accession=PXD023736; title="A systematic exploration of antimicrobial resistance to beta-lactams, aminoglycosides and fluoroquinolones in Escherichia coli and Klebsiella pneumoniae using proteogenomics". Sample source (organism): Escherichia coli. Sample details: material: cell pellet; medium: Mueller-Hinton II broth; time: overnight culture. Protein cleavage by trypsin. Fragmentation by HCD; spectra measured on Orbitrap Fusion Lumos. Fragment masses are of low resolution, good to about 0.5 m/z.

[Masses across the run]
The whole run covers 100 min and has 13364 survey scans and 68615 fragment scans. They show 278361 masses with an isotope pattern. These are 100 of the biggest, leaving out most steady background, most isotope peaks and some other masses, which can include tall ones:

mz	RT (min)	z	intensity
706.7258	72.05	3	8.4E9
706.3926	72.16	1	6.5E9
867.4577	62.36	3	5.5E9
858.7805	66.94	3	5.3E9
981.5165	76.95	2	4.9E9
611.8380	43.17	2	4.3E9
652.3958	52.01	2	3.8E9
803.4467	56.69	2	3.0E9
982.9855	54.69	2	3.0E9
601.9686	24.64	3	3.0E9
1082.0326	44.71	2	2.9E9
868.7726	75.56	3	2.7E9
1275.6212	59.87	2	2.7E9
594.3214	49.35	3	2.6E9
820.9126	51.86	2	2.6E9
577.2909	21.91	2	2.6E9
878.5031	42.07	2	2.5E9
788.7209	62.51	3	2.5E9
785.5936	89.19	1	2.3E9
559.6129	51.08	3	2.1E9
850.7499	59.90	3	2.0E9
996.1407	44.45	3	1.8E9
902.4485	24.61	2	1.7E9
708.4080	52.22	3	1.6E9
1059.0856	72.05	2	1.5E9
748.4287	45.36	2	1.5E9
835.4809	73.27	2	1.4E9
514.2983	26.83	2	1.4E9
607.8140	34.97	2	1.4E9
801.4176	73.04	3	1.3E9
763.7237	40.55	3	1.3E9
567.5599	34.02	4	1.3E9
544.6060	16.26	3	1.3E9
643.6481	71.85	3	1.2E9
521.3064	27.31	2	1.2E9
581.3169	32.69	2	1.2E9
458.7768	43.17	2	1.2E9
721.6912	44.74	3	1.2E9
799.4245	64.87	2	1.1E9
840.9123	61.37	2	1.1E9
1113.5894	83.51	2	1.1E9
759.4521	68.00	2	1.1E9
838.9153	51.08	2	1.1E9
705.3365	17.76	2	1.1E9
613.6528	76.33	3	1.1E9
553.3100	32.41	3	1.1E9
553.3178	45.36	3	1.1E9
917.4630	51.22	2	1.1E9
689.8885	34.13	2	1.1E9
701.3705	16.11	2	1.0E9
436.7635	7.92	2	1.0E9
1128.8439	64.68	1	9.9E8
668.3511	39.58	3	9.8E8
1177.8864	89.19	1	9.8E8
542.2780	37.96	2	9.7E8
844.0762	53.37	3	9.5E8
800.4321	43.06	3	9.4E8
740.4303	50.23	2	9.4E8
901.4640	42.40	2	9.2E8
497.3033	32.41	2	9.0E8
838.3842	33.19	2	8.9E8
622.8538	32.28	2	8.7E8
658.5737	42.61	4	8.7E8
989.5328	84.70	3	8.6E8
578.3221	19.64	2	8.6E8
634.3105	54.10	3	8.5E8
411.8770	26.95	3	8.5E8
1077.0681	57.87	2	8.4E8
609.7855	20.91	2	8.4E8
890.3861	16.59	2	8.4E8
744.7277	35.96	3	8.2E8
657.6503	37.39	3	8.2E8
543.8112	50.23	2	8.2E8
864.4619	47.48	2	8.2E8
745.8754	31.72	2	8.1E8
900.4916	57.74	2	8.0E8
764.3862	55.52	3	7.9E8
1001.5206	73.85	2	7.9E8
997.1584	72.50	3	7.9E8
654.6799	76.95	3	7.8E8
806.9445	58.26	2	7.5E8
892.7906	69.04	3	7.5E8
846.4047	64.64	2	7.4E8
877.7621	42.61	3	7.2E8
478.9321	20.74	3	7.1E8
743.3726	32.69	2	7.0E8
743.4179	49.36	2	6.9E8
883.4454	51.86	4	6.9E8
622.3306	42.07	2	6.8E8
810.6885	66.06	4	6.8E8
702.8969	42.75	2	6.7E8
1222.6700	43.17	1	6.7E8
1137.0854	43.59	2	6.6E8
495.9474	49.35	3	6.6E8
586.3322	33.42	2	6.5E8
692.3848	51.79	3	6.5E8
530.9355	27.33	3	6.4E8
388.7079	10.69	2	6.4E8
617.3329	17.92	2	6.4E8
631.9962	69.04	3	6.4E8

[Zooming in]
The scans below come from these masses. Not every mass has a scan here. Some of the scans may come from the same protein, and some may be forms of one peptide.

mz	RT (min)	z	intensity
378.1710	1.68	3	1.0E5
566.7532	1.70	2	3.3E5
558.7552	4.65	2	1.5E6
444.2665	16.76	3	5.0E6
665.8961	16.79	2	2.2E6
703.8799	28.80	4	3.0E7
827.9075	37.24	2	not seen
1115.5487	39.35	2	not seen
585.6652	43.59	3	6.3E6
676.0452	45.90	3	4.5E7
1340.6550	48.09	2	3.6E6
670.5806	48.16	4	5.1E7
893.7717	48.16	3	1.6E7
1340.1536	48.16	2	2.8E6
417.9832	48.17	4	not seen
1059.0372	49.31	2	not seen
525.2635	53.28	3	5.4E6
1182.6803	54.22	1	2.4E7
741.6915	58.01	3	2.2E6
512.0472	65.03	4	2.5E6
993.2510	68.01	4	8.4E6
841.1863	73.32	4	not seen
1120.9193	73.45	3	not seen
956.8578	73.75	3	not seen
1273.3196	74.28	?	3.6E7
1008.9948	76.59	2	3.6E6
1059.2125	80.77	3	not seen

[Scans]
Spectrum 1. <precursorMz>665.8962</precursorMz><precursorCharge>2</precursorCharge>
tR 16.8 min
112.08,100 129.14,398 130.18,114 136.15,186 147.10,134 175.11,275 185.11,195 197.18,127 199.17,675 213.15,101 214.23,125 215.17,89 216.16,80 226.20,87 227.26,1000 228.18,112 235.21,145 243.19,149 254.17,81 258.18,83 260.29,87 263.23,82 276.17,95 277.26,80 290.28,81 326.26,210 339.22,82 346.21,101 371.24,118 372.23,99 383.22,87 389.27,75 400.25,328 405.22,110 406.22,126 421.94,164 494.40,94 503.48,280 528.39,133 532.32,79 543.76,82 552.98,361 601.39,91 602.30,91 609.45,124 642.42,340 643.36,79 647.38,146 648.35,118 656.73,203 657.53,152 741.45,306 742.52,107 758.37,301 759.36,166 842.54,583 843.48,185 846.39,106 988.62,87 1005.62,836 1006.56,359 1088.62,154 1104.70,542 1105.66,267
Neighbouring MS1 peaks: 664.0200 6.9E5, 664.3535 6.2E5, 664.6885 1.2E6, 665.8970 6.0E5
Peak labels: {"175.11": "y1 +R", "400.25": "y3 +PQ", "528.39": "y4 +K", "642.42": "y5 +N", "741.45": "y6 +V", "371.24": "y6^2", "842.54": "y7 +T", "421.94": "y7^2", "1005.62": "y8 +Y", "503.48": "y8^2", "1104.70": "y9 +V", "552.98": "y9^2", "609.45": "y10^2 +L", "227.26": "b2 +IL", "326.26": "b3 +V", "383.22": "y3-NH3", "199.17": "a2", "136.15": "immonium Y", "643.36": "y5 iso1", "742.52": "y6 iso1", "843.48": "y7 iso1", "1006.56": "y8 iso1", "1105.66": "y9 iso1"}
Leading candidate: ILVYTVNKPQR (confidence 99%)

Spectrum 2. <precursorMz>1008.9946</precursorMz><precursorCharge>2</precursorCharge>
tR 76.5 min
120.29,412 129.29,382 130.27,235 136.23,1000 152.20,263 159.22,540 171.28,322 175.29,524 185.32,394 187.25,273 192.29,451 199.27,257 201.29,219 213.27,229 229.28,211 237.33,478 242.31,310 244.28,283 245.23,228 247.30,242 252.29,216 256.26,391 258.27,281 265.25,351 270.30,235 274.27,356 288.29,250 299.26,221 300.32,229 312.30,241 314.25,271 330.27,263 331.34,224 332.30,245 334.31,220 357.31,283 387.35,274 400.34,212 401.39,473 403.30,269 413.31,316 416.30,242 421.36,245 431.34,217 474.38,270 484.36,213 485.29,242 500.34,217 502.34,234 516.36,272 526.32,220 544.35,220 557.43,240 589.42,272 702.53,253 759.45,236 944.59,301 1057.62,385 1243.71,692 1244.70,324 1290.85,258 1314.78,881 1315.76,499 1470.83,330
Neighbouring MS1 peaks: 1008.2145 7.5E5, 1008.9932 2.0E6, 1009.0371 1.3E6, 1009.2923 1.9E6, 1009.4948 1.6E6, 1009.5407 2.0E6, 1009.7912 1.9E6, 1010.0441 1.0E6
Peak labels: {"175.29": "y1 +R", "288.29": "y2 +L", "401.39": "y3 +L", "516.36": "y4 +D", "944.59": "y7 +NWQ", "1057.62": "y8 +L", "1243.71": "y10 +GE", "1314.78": "y11 +A", "1470.83": "y13 +GV", "270.30": "y2-H2O", "159.22": "immonium W", "1244.70": "y10 iso1", "1315.76": "y11 iso1"}
Leading candidate: TSN(deam)GWGVAGELNWQDLLR (confidence 90%)

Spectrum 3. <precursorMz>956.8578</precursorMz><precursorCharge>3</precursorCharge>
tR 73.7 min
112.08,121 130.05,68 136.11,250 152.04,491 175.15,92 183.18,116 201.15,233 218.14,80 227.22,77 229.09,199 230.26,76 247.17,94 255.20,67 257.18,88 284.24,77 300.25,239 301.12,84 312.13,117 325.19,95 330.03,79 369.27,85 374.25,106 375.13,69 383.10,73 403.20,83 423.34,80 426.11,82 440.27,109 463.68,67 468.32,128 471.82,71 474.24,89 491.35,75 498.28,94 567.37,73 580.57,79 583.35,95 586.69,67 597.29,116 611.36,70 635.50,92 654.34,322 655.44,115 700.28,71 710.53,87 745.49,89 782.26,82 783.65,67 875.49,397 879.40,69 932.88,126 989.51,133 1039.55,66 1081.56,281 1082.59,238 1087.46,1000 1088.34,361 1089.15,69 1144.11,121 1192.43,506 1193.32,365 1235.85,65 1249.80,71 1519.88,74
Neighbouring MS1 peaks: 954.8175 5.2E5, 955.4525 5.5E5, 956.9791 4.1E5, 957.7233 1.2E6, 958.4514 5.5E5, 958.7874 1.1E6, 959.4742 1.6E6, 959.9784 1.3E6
Peak labels: -
Leading candidate: unassigned

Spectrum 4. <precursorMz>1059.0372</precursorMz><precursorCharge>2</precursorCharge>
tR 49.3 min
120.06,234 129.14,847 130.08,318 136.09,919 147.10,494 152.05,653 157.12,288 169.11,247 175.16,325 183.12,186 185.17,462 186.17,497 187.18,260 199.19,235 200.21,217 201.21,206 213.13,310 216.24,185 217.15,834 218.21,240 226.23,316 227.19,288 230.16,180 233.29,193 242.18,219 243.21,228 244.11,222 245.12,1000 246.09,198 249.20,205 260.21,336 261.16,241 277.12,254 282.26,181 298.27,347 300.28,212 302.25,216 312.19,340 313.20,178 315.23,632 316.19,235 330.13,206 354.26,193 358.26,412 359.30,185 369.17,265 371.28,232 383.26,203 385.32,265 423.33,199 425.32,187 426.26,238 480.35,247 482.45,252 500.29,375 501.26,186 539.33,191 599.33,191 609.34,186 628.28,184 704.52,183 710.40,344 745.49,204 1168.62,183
Peak labels: {"147.10": "y1 +K", "260.21": "y2 +L", "423.33": "y3 +Y", "480.35": "y4 +G", "609.34": "y5 +E", "710.40": "y6 +T", "1168.62": "y10", "245.12": "b2 +ML", "358.26": "b3 +I", "129.14": "y1-H2O", "242.18": "y2-H2O", "243.21": "y2-NH3", "217.15": "a2", "330.13": "a3", "120.06": "immonium F", "136.09": "immonium Y"}
Leading candidate: MLIFEGKEIETDTEGYLK via the M+1 peak (confidence 99%)

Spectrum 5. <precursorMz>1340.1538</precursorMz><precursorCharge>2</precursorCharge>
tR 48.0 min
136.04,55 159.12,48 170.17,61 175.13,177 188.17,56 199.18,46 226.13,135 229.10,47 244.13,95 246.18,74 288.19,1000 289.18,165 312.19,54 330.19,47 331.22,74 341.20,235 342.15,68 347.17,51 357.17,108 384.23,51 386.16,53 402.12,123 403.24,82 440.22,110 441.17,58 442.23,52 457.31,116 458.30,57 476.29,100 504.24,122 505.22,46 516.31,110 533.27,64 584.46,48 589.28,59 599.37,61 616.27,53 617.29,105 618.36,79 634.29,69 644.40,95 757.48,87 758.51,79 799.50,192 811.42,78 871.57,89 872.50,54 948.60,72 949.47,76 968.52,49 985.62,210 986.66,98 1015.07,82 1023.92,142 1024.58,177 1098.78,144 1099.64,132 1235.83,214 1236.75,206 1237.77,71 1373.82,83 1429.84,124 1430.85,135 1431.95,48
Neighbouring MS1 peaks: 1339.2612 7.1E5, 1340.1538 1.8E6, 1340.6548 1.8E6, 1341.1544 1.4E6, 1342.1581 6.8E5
Peak labels: {"175.13": "y1 +R", "403.24": "y3 +DL", "516.31": "y4 +L", "644.40": "y5 +Q", "757.48": "y6 +L", "871.57": "y7 +N", "985.62": "y8 +N", "1098.78": "y9 +L", "1235.83": "y10 +H", "1429.84": "y12 +GH", "1023.92": "y17^2", "159.12": "b2 +AS", "402.12": "b4 +EN", "533.27": "b5 +M", "634.29": "b6 +T", "386.16": "y3-NH3", "968.52": "y8-NH3", "384.23": "b4-H2O", "616.27": "b6-H2O", "617.29": "b6-NH3", "288.19": "b3 or y2", "136.04": "immonium Y", "872.50": "y7 iso1", "986.66": "y8 iso1", "1236.75": "y10 iso1", "1430.85": "y12 iso1"}
Leading candidate: ASENMTPQDYIGHHLNNLQLDLR (confidence 99%)

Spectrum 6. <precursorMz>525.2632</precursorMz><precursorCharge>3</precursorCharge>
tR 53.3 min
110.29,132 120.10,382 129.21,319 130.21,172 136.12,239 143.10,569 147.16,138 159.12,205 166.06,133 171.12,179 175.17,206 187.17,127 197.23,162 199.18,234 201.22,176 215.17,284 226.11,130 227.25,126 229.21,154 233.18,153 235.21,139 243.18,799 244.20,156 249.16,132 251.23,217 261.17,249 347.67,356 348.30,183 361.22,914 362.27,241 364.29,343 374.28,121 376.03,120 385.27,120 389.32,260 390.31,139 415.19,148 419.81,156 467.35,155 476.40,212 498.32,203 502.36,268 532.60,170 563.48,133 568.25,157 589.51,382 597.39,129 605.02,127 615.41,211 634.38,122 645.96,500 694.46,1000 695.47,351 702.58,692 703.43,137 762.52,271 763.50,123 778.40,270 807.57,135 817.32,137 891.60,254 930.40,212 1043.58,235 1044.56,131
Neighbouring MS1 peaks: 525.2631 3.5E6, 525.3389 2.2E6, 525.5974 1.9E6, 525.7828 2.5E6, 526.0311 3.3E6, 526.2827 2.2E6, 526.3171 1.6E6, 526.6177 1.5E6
Peak labels: {"175.17": "y1 +R", "361.22": "y2 +W", "476.40": "y3 +D", "374.28": "y5^2 +RD", "467.35": "y6^2 +W", "589.51": "y8^2 +DE", "645.96": "y9^2 +L", "702.58": "y10^2 +L", "171.12": "b2 +GL", "143.10": "a2", "159.12": "immonium W", "362.27": "y2 iso1"}
Leading candidate: GLLLDEWRDDWR (confidence 99%)

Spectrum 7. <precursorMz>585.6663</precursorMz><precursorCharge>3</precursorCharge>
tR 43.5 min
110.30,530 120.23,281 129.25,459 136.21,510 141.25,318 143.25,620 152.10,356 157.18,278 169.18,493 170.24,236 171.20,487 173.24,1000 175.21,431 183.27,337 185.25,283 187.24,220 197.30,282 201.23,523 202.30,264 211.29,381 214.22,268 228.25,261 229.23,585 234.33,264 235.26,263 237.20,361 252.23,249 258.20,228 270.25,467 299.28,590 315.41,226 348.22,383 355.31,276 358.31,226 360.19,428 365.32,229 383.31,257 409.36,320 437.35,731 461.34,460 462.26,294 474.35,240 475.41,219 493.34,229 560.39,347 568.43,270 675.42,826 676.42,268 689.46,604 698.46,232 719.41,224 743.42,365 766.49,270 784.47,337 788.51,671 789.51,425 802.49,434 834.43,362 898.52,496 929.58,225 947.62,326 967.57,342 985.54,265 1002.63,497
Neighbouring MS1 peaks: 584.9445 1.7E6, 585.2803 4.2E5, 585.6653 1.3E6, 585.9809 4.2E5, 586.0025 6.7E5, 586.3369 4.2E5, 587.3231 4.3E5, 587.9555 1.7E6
Peak labels: {"175.21": "y1 +R", "474.35": "y4 +VAE", "689.46": "y6 +SQ", "802.49": "y7 +L", "743.42": "b7", "157.18": "y1-H2O", "358.31": "y3-NH3", "568.43": "b11-H2O^2", "120.23": "immonium F"}
Leading candidate: AFKGEPLPLLSQVAER (confidence 99%)

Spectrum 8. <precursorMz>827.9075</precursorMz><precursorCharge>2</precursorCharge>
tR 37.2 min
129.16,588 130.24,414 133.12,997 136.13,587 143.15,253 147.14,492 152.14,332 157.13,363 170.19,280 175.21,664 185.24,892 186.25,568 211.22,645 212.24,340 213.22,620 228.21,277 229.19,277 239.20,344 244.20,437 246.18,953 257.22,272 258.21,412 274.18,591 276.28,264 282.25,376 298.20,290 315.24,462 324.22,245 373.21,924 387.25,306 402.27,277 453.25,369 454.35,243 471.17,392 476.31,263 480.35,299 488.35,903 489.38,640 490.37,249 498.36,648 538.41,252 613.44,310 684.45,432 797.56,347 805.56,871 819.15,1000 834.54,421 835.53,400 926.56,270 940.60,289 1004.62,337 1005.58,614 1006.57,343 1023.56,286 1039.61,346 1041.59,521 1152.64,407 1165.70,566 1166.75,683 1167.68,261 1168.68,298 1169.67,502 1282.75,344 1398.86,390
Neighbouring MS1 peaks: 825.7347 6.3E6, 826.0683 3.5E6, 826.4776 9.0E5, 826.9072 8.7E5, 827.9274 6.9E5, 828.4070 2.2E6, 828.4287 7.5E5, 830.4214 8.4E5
Peak labels: {"147.14": "y1 +K", "276.28": "y2 +E", "476.31": "y4 +AE", "402.27": "y7^2 +DVL", "940.60": "y8 +H", "471.17": "y8^2", "315.24": "b3 +ANE", "129.16": "y1-H2O", "298.20": "b3-NH3", "819.15": "p-H2O^2"}
Leading candidate: ANELTWHDVLAEEK (confidence 98%)

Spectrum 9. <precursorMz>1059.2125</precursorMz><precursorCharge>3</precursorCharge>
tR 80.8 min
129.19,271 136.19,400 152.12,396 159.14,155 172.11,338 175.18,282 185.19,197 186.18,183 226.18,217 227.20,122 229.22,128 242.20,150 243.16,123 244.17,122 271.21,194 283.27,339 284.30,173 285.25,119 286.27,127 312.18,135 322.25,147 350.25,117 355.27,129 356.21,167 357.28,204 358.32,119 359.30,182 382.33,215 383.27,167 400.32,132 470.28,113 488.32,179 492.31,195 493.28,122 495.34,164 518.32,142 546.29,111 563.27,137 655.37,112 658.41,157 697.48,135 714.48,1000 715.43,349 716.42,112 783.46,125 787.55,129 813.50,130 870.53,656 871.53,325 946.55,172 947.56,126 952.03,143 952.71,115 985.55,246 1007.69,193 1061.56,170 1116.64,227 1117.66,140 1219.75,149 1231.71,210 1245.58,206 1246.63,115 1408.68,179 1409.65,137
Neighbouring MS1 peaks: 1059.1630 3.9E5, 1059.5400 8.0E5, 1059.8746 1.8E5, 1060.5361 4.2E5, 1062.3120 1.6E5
Peak labels: {"175.18": "y1 +R", "359.30": "y3 +LA", "488.32": "y4 +E", "714.48": "y6 +PE", "813.50": "y7 +V", "870.53": "y8 +G", "985.55": "y9 +D", "1116.64": "y10 +M", "1245.58": "y11 +E", "1408.68": "y12 +Y", "952.03": "y17^2", "172.11": "b2 +GN", "271.21": "b3 +V", "400.32": "b4 +E", "563.27": "b5 +Y", "1231.71": "b22^2", "229.22": "y2-NH3", "470.28": "y4-H2O", "546.29": "b5-NH3", "136.19": "immonium Y", "159.14": "immonium W", "715.43": "y6 iso1", "871.53": "y8 iso1", "1246.63": "y11 iso1", "1409.65": "y12 iso1"}
Leading candidate: GNVEYWVALIQPGKVLYEMDGVPEELAR (confidence 99%)

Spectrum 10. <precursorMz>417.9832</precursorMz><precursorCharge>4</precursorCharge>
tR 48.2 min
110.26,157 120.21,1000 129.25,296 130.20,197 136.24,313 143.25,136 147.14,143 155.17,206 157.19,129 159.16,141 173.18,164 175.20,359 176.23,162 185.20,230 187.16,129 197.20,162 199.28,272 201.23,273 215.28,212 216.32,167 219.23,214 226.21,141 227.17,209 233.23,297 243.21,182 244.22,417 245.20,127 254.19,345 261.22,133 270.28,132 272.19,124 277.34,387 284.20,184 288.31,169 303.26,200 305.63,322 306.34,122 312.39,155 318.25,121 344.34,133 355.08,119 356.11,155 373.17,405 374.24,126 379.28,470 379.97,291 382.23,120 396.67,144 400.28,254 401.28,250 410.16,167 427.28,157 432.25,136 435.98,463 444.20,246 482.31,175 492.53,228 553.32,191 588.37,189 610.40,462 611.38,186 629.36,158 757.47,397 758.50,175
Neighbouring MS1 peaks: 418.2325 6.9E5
Peak labels: {"147.14": "y1 +K", "303.26": "y2 +R", "553.32": "y4 +HL", "277.34": "y4^2", "610.40": "y5 +G", "305.63": "y5^2", "757.47": "y6 +F", "379.28": "y6^2", "435.98": "y7^2 +L", "492.53": "y8^2 +L", "244.22": "b2 +NE", "373.17": "b3 +E", "444.20": "b4 +A", "400.28": "b7^2 +LEL", "356.11": "b3-NH3", "120.21": "immonium F", "374.24": "b3 iso1", "611.38": "y5 iso1", "758.50": "y6 iso1"}
Leading candidate: NEEALELLFGHLRK (confidence 99%)

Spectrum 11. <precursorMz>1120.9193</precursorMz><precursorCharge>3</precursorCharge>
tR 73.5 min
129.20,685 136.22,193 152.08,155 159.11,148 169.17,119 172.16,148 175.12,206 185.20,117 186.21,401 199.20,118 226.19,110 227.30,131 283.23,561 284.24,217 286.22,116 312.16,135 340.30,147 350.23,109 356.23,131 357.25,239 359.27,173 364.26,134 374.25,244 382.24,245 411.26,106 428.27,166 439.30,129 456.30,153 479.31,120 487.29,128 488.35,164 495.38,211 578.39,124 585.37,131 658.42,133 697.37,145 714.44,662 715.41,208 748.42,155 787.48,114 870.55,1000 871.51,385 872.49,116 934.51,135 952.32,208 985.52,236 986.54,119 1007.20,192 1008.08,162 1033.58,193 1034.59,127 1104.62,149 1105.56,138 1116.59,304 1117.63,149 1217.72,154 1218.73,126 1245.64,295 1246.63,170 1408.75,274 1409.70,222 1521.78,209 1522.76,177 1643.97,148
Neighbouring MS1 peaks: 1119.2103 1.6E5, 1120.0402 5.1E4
Compared with scan 9, this peptide measures about 185.12 Da heavier. Recurring here: that scan's y4, y6, y8, y9, y10, y11, y12 and y17^2. Moved by the same mass: scan 9's b2 to 357.25 (b4 here), b3 to 456.30 (b5 here), b4 to 585.37 (b6 here), b5 to 748.42 (b7 here).
Peak labels: {"175.12": "y1 +R", "359.27": "y3 +LA", "488.35": "y4 +E", "714.44": "y6 +PE", "870.55": "y8 +GV", "985.52": "y9 +D", "1116.59": "y10 +M", "1245.64": "y11 +E", "1408.75": "y12 +Y", "1521.78": "y13 +L", "952.32": "y17^2", "186.21": "b2 +GK", "357.25": "b4 +GN", "456.30": "b5 +V", "585.37": "b6 +E", "748.42": "b7 +Y", "934.51": "b8 +W", "1033.58": "b9 +V", "1104.62": "b10 +A", "1217.72": "b11 +L", "697.37": "y6-NH3", "1007.20": "y18-H2O^2", "169.17": "b2-NH3", "226.19": "b3-NH3", "340.30": "b4-NH3", "439.30": "b5-NH3", "428.27": "a5", "136.22": "immonium Y", "159.11": "immonium W", "715.41": "y6 iso1", "871.51": "y8 iso1", "986.54": "y9 iso1", "1034.59": "b9 iso1", "1117.63": "y10 iso1", "1218.73": "b11 iso1", "1246.63": "y11 iso1", "1409.70": "y12 iso1", "1522.76": "y13 iso1"}
Leading candidate: GKGNVEYWVALIQPGKVLYEMDGVPEELAR (confidence 99%)

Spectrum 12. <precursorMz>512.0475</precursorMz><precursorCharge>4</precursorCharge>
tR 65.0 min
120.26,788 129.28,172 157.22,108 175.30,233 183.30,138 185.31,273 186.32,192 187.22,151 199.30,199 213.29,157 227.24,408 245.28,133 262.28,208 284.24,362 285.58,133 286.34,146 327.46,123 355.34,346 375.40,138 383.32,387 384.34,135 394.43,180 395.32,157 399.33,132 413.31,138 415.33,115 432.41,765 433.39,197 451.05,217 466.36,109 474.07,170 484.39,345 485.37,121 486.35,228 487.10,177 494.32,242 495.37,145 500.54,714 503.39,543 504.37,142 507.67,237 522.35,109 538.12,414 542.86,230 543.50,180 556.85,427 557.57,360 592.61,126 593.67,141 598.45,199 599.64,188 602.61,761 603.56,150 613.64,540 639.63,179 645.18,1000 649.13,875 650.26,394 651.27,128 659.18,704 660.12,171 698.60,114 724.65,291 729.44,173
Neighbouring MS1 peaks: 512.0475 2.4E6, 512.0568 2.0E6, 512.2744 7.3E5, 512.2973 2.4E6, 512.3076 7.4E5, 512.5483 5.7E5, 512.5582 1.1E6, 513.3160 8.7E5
Peak labels: {"175.30": "y1 +R", "262.28": "y2 +S", "432.41": "y4 +GI", "503.39": "y5 +A", "592.61": "y11^2", "645.18": "y18^3", "213.29": "b2 +LV", "383.32": "b4 +LG", "500.54": "b9^2", "556.85": "b10^2 +L", "613.64": "b11^2 +L", "698.60": "b13^2 +AV", "157.22": "y1-H2O", "415.33": "y4-NH3", "185.31": "a2", "375.40": "y3 or b7^2", "649.13": "y12^2 or b12^2", "120.26": "immonium F", "384.34": "b4 iso1", "433.39": "y4 iso1", "504.37": "y5 iso1"}
Leading candidate: LVLGNHDLHLLAVFAGISR (confidence 99%)

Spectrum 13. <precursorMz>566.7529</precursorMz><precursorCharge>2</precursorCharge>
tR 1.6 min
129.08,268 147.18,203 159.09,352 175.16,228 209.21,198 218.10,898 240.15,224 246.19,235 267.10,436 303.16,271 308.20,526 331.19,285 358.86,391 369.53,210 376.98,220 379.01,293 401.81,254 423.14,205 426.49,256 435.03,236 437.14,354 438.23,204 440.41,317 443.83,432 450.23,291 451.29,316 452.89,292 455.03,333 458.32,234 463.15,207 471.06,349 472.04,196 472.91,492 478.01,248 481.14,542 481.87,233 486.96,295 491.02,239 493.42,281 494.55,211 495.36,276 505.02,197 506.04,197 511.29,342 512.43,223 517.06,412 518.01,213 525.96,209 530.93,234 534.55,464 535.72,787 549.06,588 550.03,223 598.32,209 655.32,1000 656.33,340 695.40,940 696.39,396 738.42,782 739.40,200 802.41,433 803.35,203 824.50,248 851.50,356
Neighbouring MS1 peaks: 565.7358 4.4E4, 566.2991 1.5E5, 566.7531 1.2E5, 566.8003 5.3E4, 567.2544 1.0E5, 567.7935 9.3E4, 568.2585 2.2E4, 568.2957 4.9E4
Peak labels: {"175.16": "y1 +R", "440.41": "y3 +HQ", "511.29": "y4 +A", "598.32": "y5 +S", "655.32": "y6 +G", "802.41": "y7 +M(ox)", "401.81": "y7^2", "458.32": "y8^2 +I", "218.10": "b2 +GC(cam)", "331.19": "b3 +I", "450.23": "a4", "303.16": "y2 or a3", "656.33": "y6 iso1", "803.35": "y7 iso1"}
Leading candidate: GC(cam)IM(ox)GSAHQR (confidence 99%)

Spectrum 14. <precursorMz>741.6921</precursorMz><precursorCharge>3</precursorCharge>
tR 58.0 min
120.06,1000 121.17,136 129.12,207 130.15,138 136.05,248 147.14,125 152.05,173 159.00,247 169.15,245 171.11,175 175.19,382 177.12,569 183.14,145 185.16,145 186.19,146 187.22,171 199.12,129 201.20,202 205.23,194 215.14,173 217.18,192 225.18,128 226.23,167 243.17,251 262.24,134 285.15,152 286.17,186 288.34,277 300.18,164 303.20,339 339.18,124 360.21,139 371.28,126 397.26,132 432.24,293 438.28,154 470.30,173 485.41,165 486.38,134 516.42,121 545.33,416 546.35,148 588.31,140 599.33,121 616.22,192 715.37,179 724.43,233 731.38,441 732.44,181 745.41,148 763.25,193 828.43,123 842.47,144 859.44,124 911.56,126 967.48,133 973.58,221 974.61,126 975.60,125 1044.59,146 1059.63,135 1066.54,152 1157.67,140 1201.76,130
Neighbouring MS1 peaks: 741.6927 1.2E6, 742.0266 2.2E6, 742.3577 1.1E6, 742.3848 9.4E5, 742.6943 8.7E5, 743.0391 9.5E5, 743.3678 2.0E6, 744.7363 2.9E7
Peak labels: {"175.19": "y1 +R", "303.20": "y2 +Q", "432.24": "y3 +E", "545.33": "y4 +L", "731.38": "y5 +W", "859.44": "y6 +Q", "973.58": "y7 +N", "1044.59": "y8 +A", "1157.67": "y9 +L", "967.48": "b8", "1066.54": "b9 +V", "286.17": "y2-NH3", "842.47": "y6-NH3", "177.12": "a2", "205.23": "b2 or b4^2", "285.15": "y2-H2O or b5^2", "120.06": "immonium F", "159.00": "immonium W", "546.35": "y4 iso1", "732.44": "y5 iso1", "974.61": "y7 iso1"}
Leading candidate: GFFGC(cam)NHFVLANQWLEQR (confidence 99%)

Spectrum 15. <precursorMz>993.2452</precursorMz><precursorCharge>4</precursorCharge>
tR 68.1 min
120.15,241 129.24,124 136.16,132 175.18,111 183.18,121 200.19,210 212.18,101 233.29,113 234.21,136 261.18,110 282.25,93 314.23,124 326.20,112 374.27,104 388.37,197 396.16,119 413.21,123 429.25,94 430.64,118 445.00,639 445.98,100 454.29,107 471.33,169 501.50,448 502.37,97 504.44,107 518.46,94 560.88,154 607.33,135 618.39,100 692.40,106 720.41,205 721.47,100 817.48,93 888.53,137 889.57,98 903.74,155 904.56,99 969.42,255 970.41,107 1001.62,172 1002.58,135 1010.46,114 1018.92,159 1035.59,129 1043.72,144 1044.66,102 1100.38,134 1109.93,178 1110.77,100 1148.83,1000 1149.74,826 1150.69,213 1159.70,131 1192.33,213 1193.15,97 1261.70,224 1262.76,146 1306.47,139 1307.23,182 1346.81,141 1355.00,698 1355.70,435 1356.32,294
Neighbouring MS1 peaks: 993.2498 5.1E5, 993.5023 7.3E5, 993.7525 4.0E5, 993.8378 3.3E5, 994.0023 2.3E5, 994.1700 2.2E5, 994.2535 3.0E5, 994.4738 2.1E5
Peak labels: {"175.18": "y1 +R", "374.27": "y3 +QA", "471.33": "y4 +P", "618.39": "y5 +F", "1043.72": "y9", "1355.00": "y24^2", "282.25": "b3 +IPA", "720.41": "b6 +WDH", "888.53": "b8 +PA", "445.00": "b8^2", "1001.62": "b9 +L", "501.50": "b9^2", "1261.70": "b11 +FI", "454.29": "y4-NH3", "183.18": "a2", "692.40": "a6", "817.48": "y7 or b7", "1148.83": "b10 or y19^2", "120.15": "immonium F", "136.16": "immonium Y", "721.47": "b6 iso1", "889.57": "b8 iso1", "1002.58": "b9 iso1", "1044.66": "y9 iso1", "1262.76": "b11 iso1"}
Leading candidate: IPAWDHPALFIPGGNSPYVSEQ(deam)YRDDLLAQFPQAR (confidence 40%); alternatively IPAWDHPALFIPGGNSPYVSEQYRDDLLAQ(deam)FPQAR (confidence 30%); alternatively IPAWDHPALFIPGGN(deam)SPYVSEQYRDDLLAQFPQAR (confidence 10%)
Same sequence; the site is what is uncertain.

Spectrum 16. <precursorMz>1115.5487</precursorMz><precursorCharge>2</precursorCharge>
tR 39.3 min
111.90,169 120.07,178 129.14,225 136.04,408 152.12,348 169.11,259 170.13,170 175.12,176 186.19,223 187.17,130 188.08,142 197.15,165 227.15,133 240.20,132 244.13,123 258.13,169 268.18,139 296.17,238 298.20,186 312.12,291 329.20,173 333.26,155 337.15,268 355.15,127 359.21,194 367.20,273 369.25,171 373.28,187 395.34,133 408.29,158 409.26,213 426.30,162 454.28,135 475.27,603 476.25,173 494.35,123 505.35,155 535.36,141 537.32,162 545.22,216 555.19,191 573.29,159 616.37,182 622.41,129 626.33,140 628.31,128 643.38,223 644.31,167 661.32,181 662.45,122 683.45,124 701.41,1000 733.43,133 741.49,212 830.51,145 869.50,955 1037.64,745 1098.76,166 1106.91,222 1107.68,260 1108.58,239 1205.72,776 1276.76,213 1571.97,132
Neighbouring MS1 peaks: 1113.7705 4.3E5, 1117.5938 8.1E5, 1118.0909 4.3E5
Peak labels: {"175.12": "y1 +R", "475.27": "y4 +AQT", "1037.64": "y19^2", "409.26": "b3 +RHD", "869.50": "b7", "258.13": "y2-H2O", "573.29": "y5-NH3", "129.14": "a1", "1106.91": "p-H2O^2", "120.07": "immonium F", "476.25": "y4 iso1"}
Leading candidate: RHDEIFAAINAVSESDAQTR (confidence 90%)

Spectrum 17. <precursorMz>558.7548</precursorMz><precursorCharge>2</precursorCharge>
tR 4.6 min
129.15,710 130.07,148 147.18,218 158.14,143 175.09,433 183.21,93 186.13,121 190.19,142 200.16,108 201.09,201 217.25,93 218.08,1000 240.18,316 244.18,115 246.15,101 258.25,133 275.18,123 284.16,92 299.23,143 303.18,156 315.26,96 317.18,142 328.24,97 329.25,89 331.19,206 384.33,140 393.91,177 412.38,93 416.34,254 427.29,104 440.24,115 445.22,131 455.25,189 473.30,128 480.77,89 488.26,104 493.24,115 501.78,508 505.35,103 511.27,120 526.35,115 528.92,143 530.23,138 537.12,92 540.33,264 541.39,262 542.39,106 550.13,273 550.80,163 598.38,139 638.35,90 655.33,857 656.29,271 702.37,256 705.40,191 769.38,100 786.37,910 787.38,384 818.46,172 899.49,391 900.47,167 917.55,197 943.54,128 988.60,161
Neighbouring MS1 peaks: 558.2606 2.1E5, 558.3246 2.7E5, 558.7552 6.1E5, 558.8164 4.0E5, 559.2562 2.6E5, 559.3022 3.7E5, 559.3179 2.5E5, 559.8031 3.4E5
Compared with scan 13, this peptide measures about 16.00 Da lighter. Shared peaks include scan 13's b2, b3, y1, y3, y4, y5 and y6. Shifted by that mass, divided by the ion's charge: scan 13's y7 to 786.37, y7^2 to 393.91.
Peak labels: {"175.09": "y1 +R", "440.24": "y3 +HQ", "511.27": "y4 +A", "598.38": "y5 +S", "655.33": "y6 +G", "328.24": "y6^2", "786.37": "y7 +M", "393.91": "y7^2", "899.49": "y8 +I", "530.23": "y9^2 +C(cam)", "218.08": "b2 +GC(cam)", "331.19": "b3 +I", "158.14": "y1-NH3", "493.24": "y4-H2O", "638.35": "y6-NH3", "769.38": "y7-NH3", "303.18": "y2 or a3", "656.29": "y6 iso1", "787.38": "y7 iso1", "900.47": "y8 iso1"}
Leading candidate: GC(cam)IMGSAHQR (confidence 99%)

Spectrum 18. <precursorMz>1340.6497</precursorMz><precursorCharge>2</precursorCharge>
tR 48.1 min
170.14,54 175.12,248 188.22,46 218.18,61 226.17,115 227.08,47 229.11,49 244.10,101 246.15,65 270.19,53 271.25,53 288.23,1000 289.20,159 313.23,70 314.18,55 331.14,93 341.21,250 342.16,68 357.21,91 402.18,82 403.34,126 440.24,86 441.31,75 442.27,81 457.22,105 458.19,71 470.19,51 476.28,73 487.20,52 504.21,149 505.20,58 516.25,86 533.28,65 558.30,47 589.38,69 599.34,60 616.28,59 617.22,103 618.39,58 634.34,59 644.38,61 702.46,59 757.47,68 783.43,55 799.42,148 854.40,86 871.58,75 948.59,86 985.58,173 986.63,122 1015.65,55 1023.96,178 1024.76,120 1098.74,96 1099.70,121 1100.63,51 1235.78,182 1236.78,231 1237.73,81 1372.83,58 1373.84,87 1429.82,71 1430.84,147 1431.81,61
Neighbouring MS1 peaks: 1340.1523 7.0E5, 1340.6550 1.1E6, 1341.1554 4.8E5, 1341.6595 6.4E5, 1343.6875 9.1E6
Peak labels: {"175.12": "y1 +R", "403.34": "y3 +DL", "644.38": "y5 +QL", "757.47": "y6 +L", "871.58": "y7 +N", "985.58": "y8 +N", "1098.74": "y9 +L", "1235.78": "y10 +H", "1372.83": "y11 +H", "1429.82": "y12 +G", "1023.96": "y17^2", "402.18": "b4", "533.28": "b5 +M", "634.34": "b6 +T", "854.40": "y7-NH3", "616.28": "b6-H2O", "617.22": "b6-NH3", "288.23": "y2 or b3", "516.25": "b5-NH3 or y4", "986.63": "y8 iso1"}
Leading candidate: ASENMTPQDYIGHHLNNLQLDLR via the M+1 peak (confidence 45%); alternatively ASENMTPQDYIGHHLN(deam)NLQLDLR (confidence 25%); alternatively ASENMTPQ(deam)DYIGHHLNNLQLDLR (confidence 10%)

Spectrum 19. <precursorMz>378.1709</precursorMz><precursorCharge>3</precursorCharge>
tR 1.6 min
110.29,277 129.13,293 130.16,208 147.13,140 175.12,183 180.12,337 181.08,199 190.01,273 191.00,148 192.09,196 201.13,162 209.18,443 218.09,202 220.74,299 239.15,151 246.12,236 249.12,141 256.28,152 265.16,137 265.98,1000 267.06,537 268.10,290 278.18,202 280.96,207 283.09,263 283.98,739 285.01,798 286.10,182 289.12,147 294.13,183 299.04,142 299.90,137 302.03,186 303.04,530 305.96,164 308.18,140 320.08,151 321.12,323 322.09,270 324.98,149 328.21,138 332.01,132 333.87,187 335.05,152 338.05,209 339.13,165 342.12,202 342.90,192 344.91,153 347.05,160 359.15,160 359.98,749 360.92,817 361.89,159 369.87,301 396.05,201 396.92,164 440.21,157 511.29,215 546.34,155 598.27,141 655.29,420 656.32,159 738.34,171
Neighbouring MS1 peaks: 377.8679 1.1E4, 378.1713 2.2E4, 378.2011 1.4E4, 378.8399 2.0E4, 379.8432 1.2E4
Same neutral mass as scan 13, at another charge and at about the same time. The peaks in common include scan 13's b2, y1, y3, y4, y5 and y6.
Peak labels: {"175.12": "y1 +R", "440.21": "y3 +HQ", "511.29": "y4 +A", "598.27": "y5 +S", "655.29": "y6 +G", "328.21": "y6^2", "218.09": "b2 +GC(cam)", "347.05": "b7^2", "285.01": "y2-H2O", "190.01": "a2", "303.04": "y2 or a3", "656.32": "y6 iso1"}
Leading candidate: GC(cam)IM(ox)GSAHQR (confidence 99%)

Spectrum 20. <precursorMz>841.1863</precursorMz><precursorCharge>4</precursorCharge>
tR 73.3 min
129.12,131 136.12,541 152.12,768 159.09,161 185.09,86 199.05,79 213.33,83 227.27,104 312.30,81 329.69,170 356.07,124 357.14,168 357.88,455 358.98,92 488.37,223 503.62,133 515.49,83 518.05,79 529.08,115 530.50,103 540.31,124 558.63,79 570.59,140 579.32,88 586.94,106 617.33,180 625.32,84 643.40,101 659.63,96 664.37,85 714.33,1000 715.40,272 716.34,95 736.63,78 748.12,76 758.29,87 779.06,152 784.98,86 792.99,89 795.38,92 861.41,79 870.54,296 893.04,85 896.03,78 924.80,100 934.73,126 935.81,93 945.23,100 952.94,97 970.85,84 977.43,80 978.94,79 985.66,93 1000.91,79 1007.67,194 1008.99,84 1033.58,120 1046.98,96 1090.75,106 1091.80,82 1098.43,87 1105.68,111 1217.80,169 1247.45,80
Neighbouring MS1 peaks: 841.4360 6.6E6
Peak labels: {"488.37": "y4", "617.33": "y5 +E", "714.33": "y6 +P", "357.88": "y6^2", "870.54": "y8 +GV", "985.66": "y9 +D", "357.14": "b4", "1033.58": "b9", "1217.80": "b11 +AL", "977.43": "b18^2", "792.99": "b21^3 +YEM", "136.12": "immonium Y", "159.09": "immonium W", "715.40": "y6 iso1"}
Leading candidate: GKGNVEYWVALIQPGKVLYEMDGVPEELAR via the M+1 peak (confidence 50%); alternatively GKGNVEYWVALIQ(deam)PGKVLYEMDGVPEELAR (confidence 30%)
The 1 Da shift has two readings: isotope or deamidation.

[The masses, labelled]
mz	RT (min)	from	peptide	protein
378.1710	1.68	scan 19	GC(cam)IM(ox)GSAHQR	yigL
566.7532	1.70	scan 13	GC(cam)IM(ox)GSAHQR	yigL
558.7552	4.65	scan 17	GC(cam)IMGSAHQR	yigL
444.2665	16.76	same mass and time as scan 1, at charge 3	ILVYTVNKPQR	ugpQ
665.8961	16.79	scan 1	ILVYTVNKPQR	ugpQ
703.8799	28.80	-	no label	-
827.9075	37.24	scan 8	ANELTWHDVLAEEK	ung
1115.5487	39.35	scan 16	RHDEIFAAINAVSESDAQTR	ybfF
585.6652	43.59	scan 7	AFKGEPLPLLSQVAER	ugpQ
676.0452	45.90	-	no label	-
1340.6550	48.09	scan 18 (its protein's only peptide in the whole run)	ASENMTPQDYIGHHLNNLQLDLR via the M+1 peak (only a guess)	atpB, if the peptide is right (rests on one peptide)
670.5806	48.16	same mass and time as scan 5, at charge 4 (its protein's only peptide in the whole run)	ASENMTPQDYIGHHLNNLQLDLR	atpB (rests on one peptide)
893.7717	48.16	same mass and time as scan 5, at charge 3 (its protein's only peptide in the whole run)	ASENMTPQDYIGHHLNNLQLDLR	atpB (rests on one peptide)
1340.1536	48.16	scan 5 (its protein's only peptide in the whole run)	ASENMTPQDYIGHHLNNLQLDLR	atpB (rests on one peptide)
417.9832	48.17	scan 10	NEEALELLFGHLRK	cnoX
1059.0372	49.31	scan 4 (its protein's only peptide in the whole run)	MLIFEGKEIETDTEGYLK via the M+1 peak	tusE (rests on one peptide)
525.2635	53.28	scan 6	GLLLDEWRDDWR	ugpQ
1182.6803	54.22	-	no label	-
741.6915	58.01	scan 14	GFFGC(cam)NHFVLANQWLEQR	ung
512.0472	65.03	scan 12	LVLGNHDLHLLAVFAGISR	apaH
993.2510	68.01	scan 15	IPAWDHPALFIPGGNSPYVSEQ(deam)YRDDLLAQFPQAR (only a guess)	ybfF, if the peptide is right
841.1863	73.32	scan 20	GKGNVEYWVALIQPGKVLYEMDGVPEELAR via the M+1 peak (only a guess)	rplP, if the peptide is right
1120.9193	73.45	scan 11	GKGNVEYWVALIQPGKVLYEMDGVPEELAR	rplP
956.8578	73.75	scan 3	no label	-
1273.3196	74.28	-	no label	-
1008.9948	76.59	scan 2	TSN(deam)GWGVAGELNWQDLLR	ugpQ
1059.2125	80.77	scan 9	GNVEYWVALIQPGKVLYEMDGVPEELAR	rplP

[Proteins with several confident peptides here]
- Scans 1, 2, 6 and 7: 4 peptides of Glycerophosphodiester phosphodiesterase (ugpQ, A0A6M7GRP8). These scans cover residues 61-78, 88-103, 166-177 and 210-220 of its 247 residues.
- Scans 8 and 14: 2 peptides of Uracil-DNA glycosylase (ung, P12295). These scans cover residues 2-15 and 196-213 of its 229 residues.
- Scans 9 and 11: 2 peptides of Large ribosomal subunit protein uL16 (rplP, P0ADY9). These scans cover residues 85-114 of its 136 residues. Scan 20 may belong here too.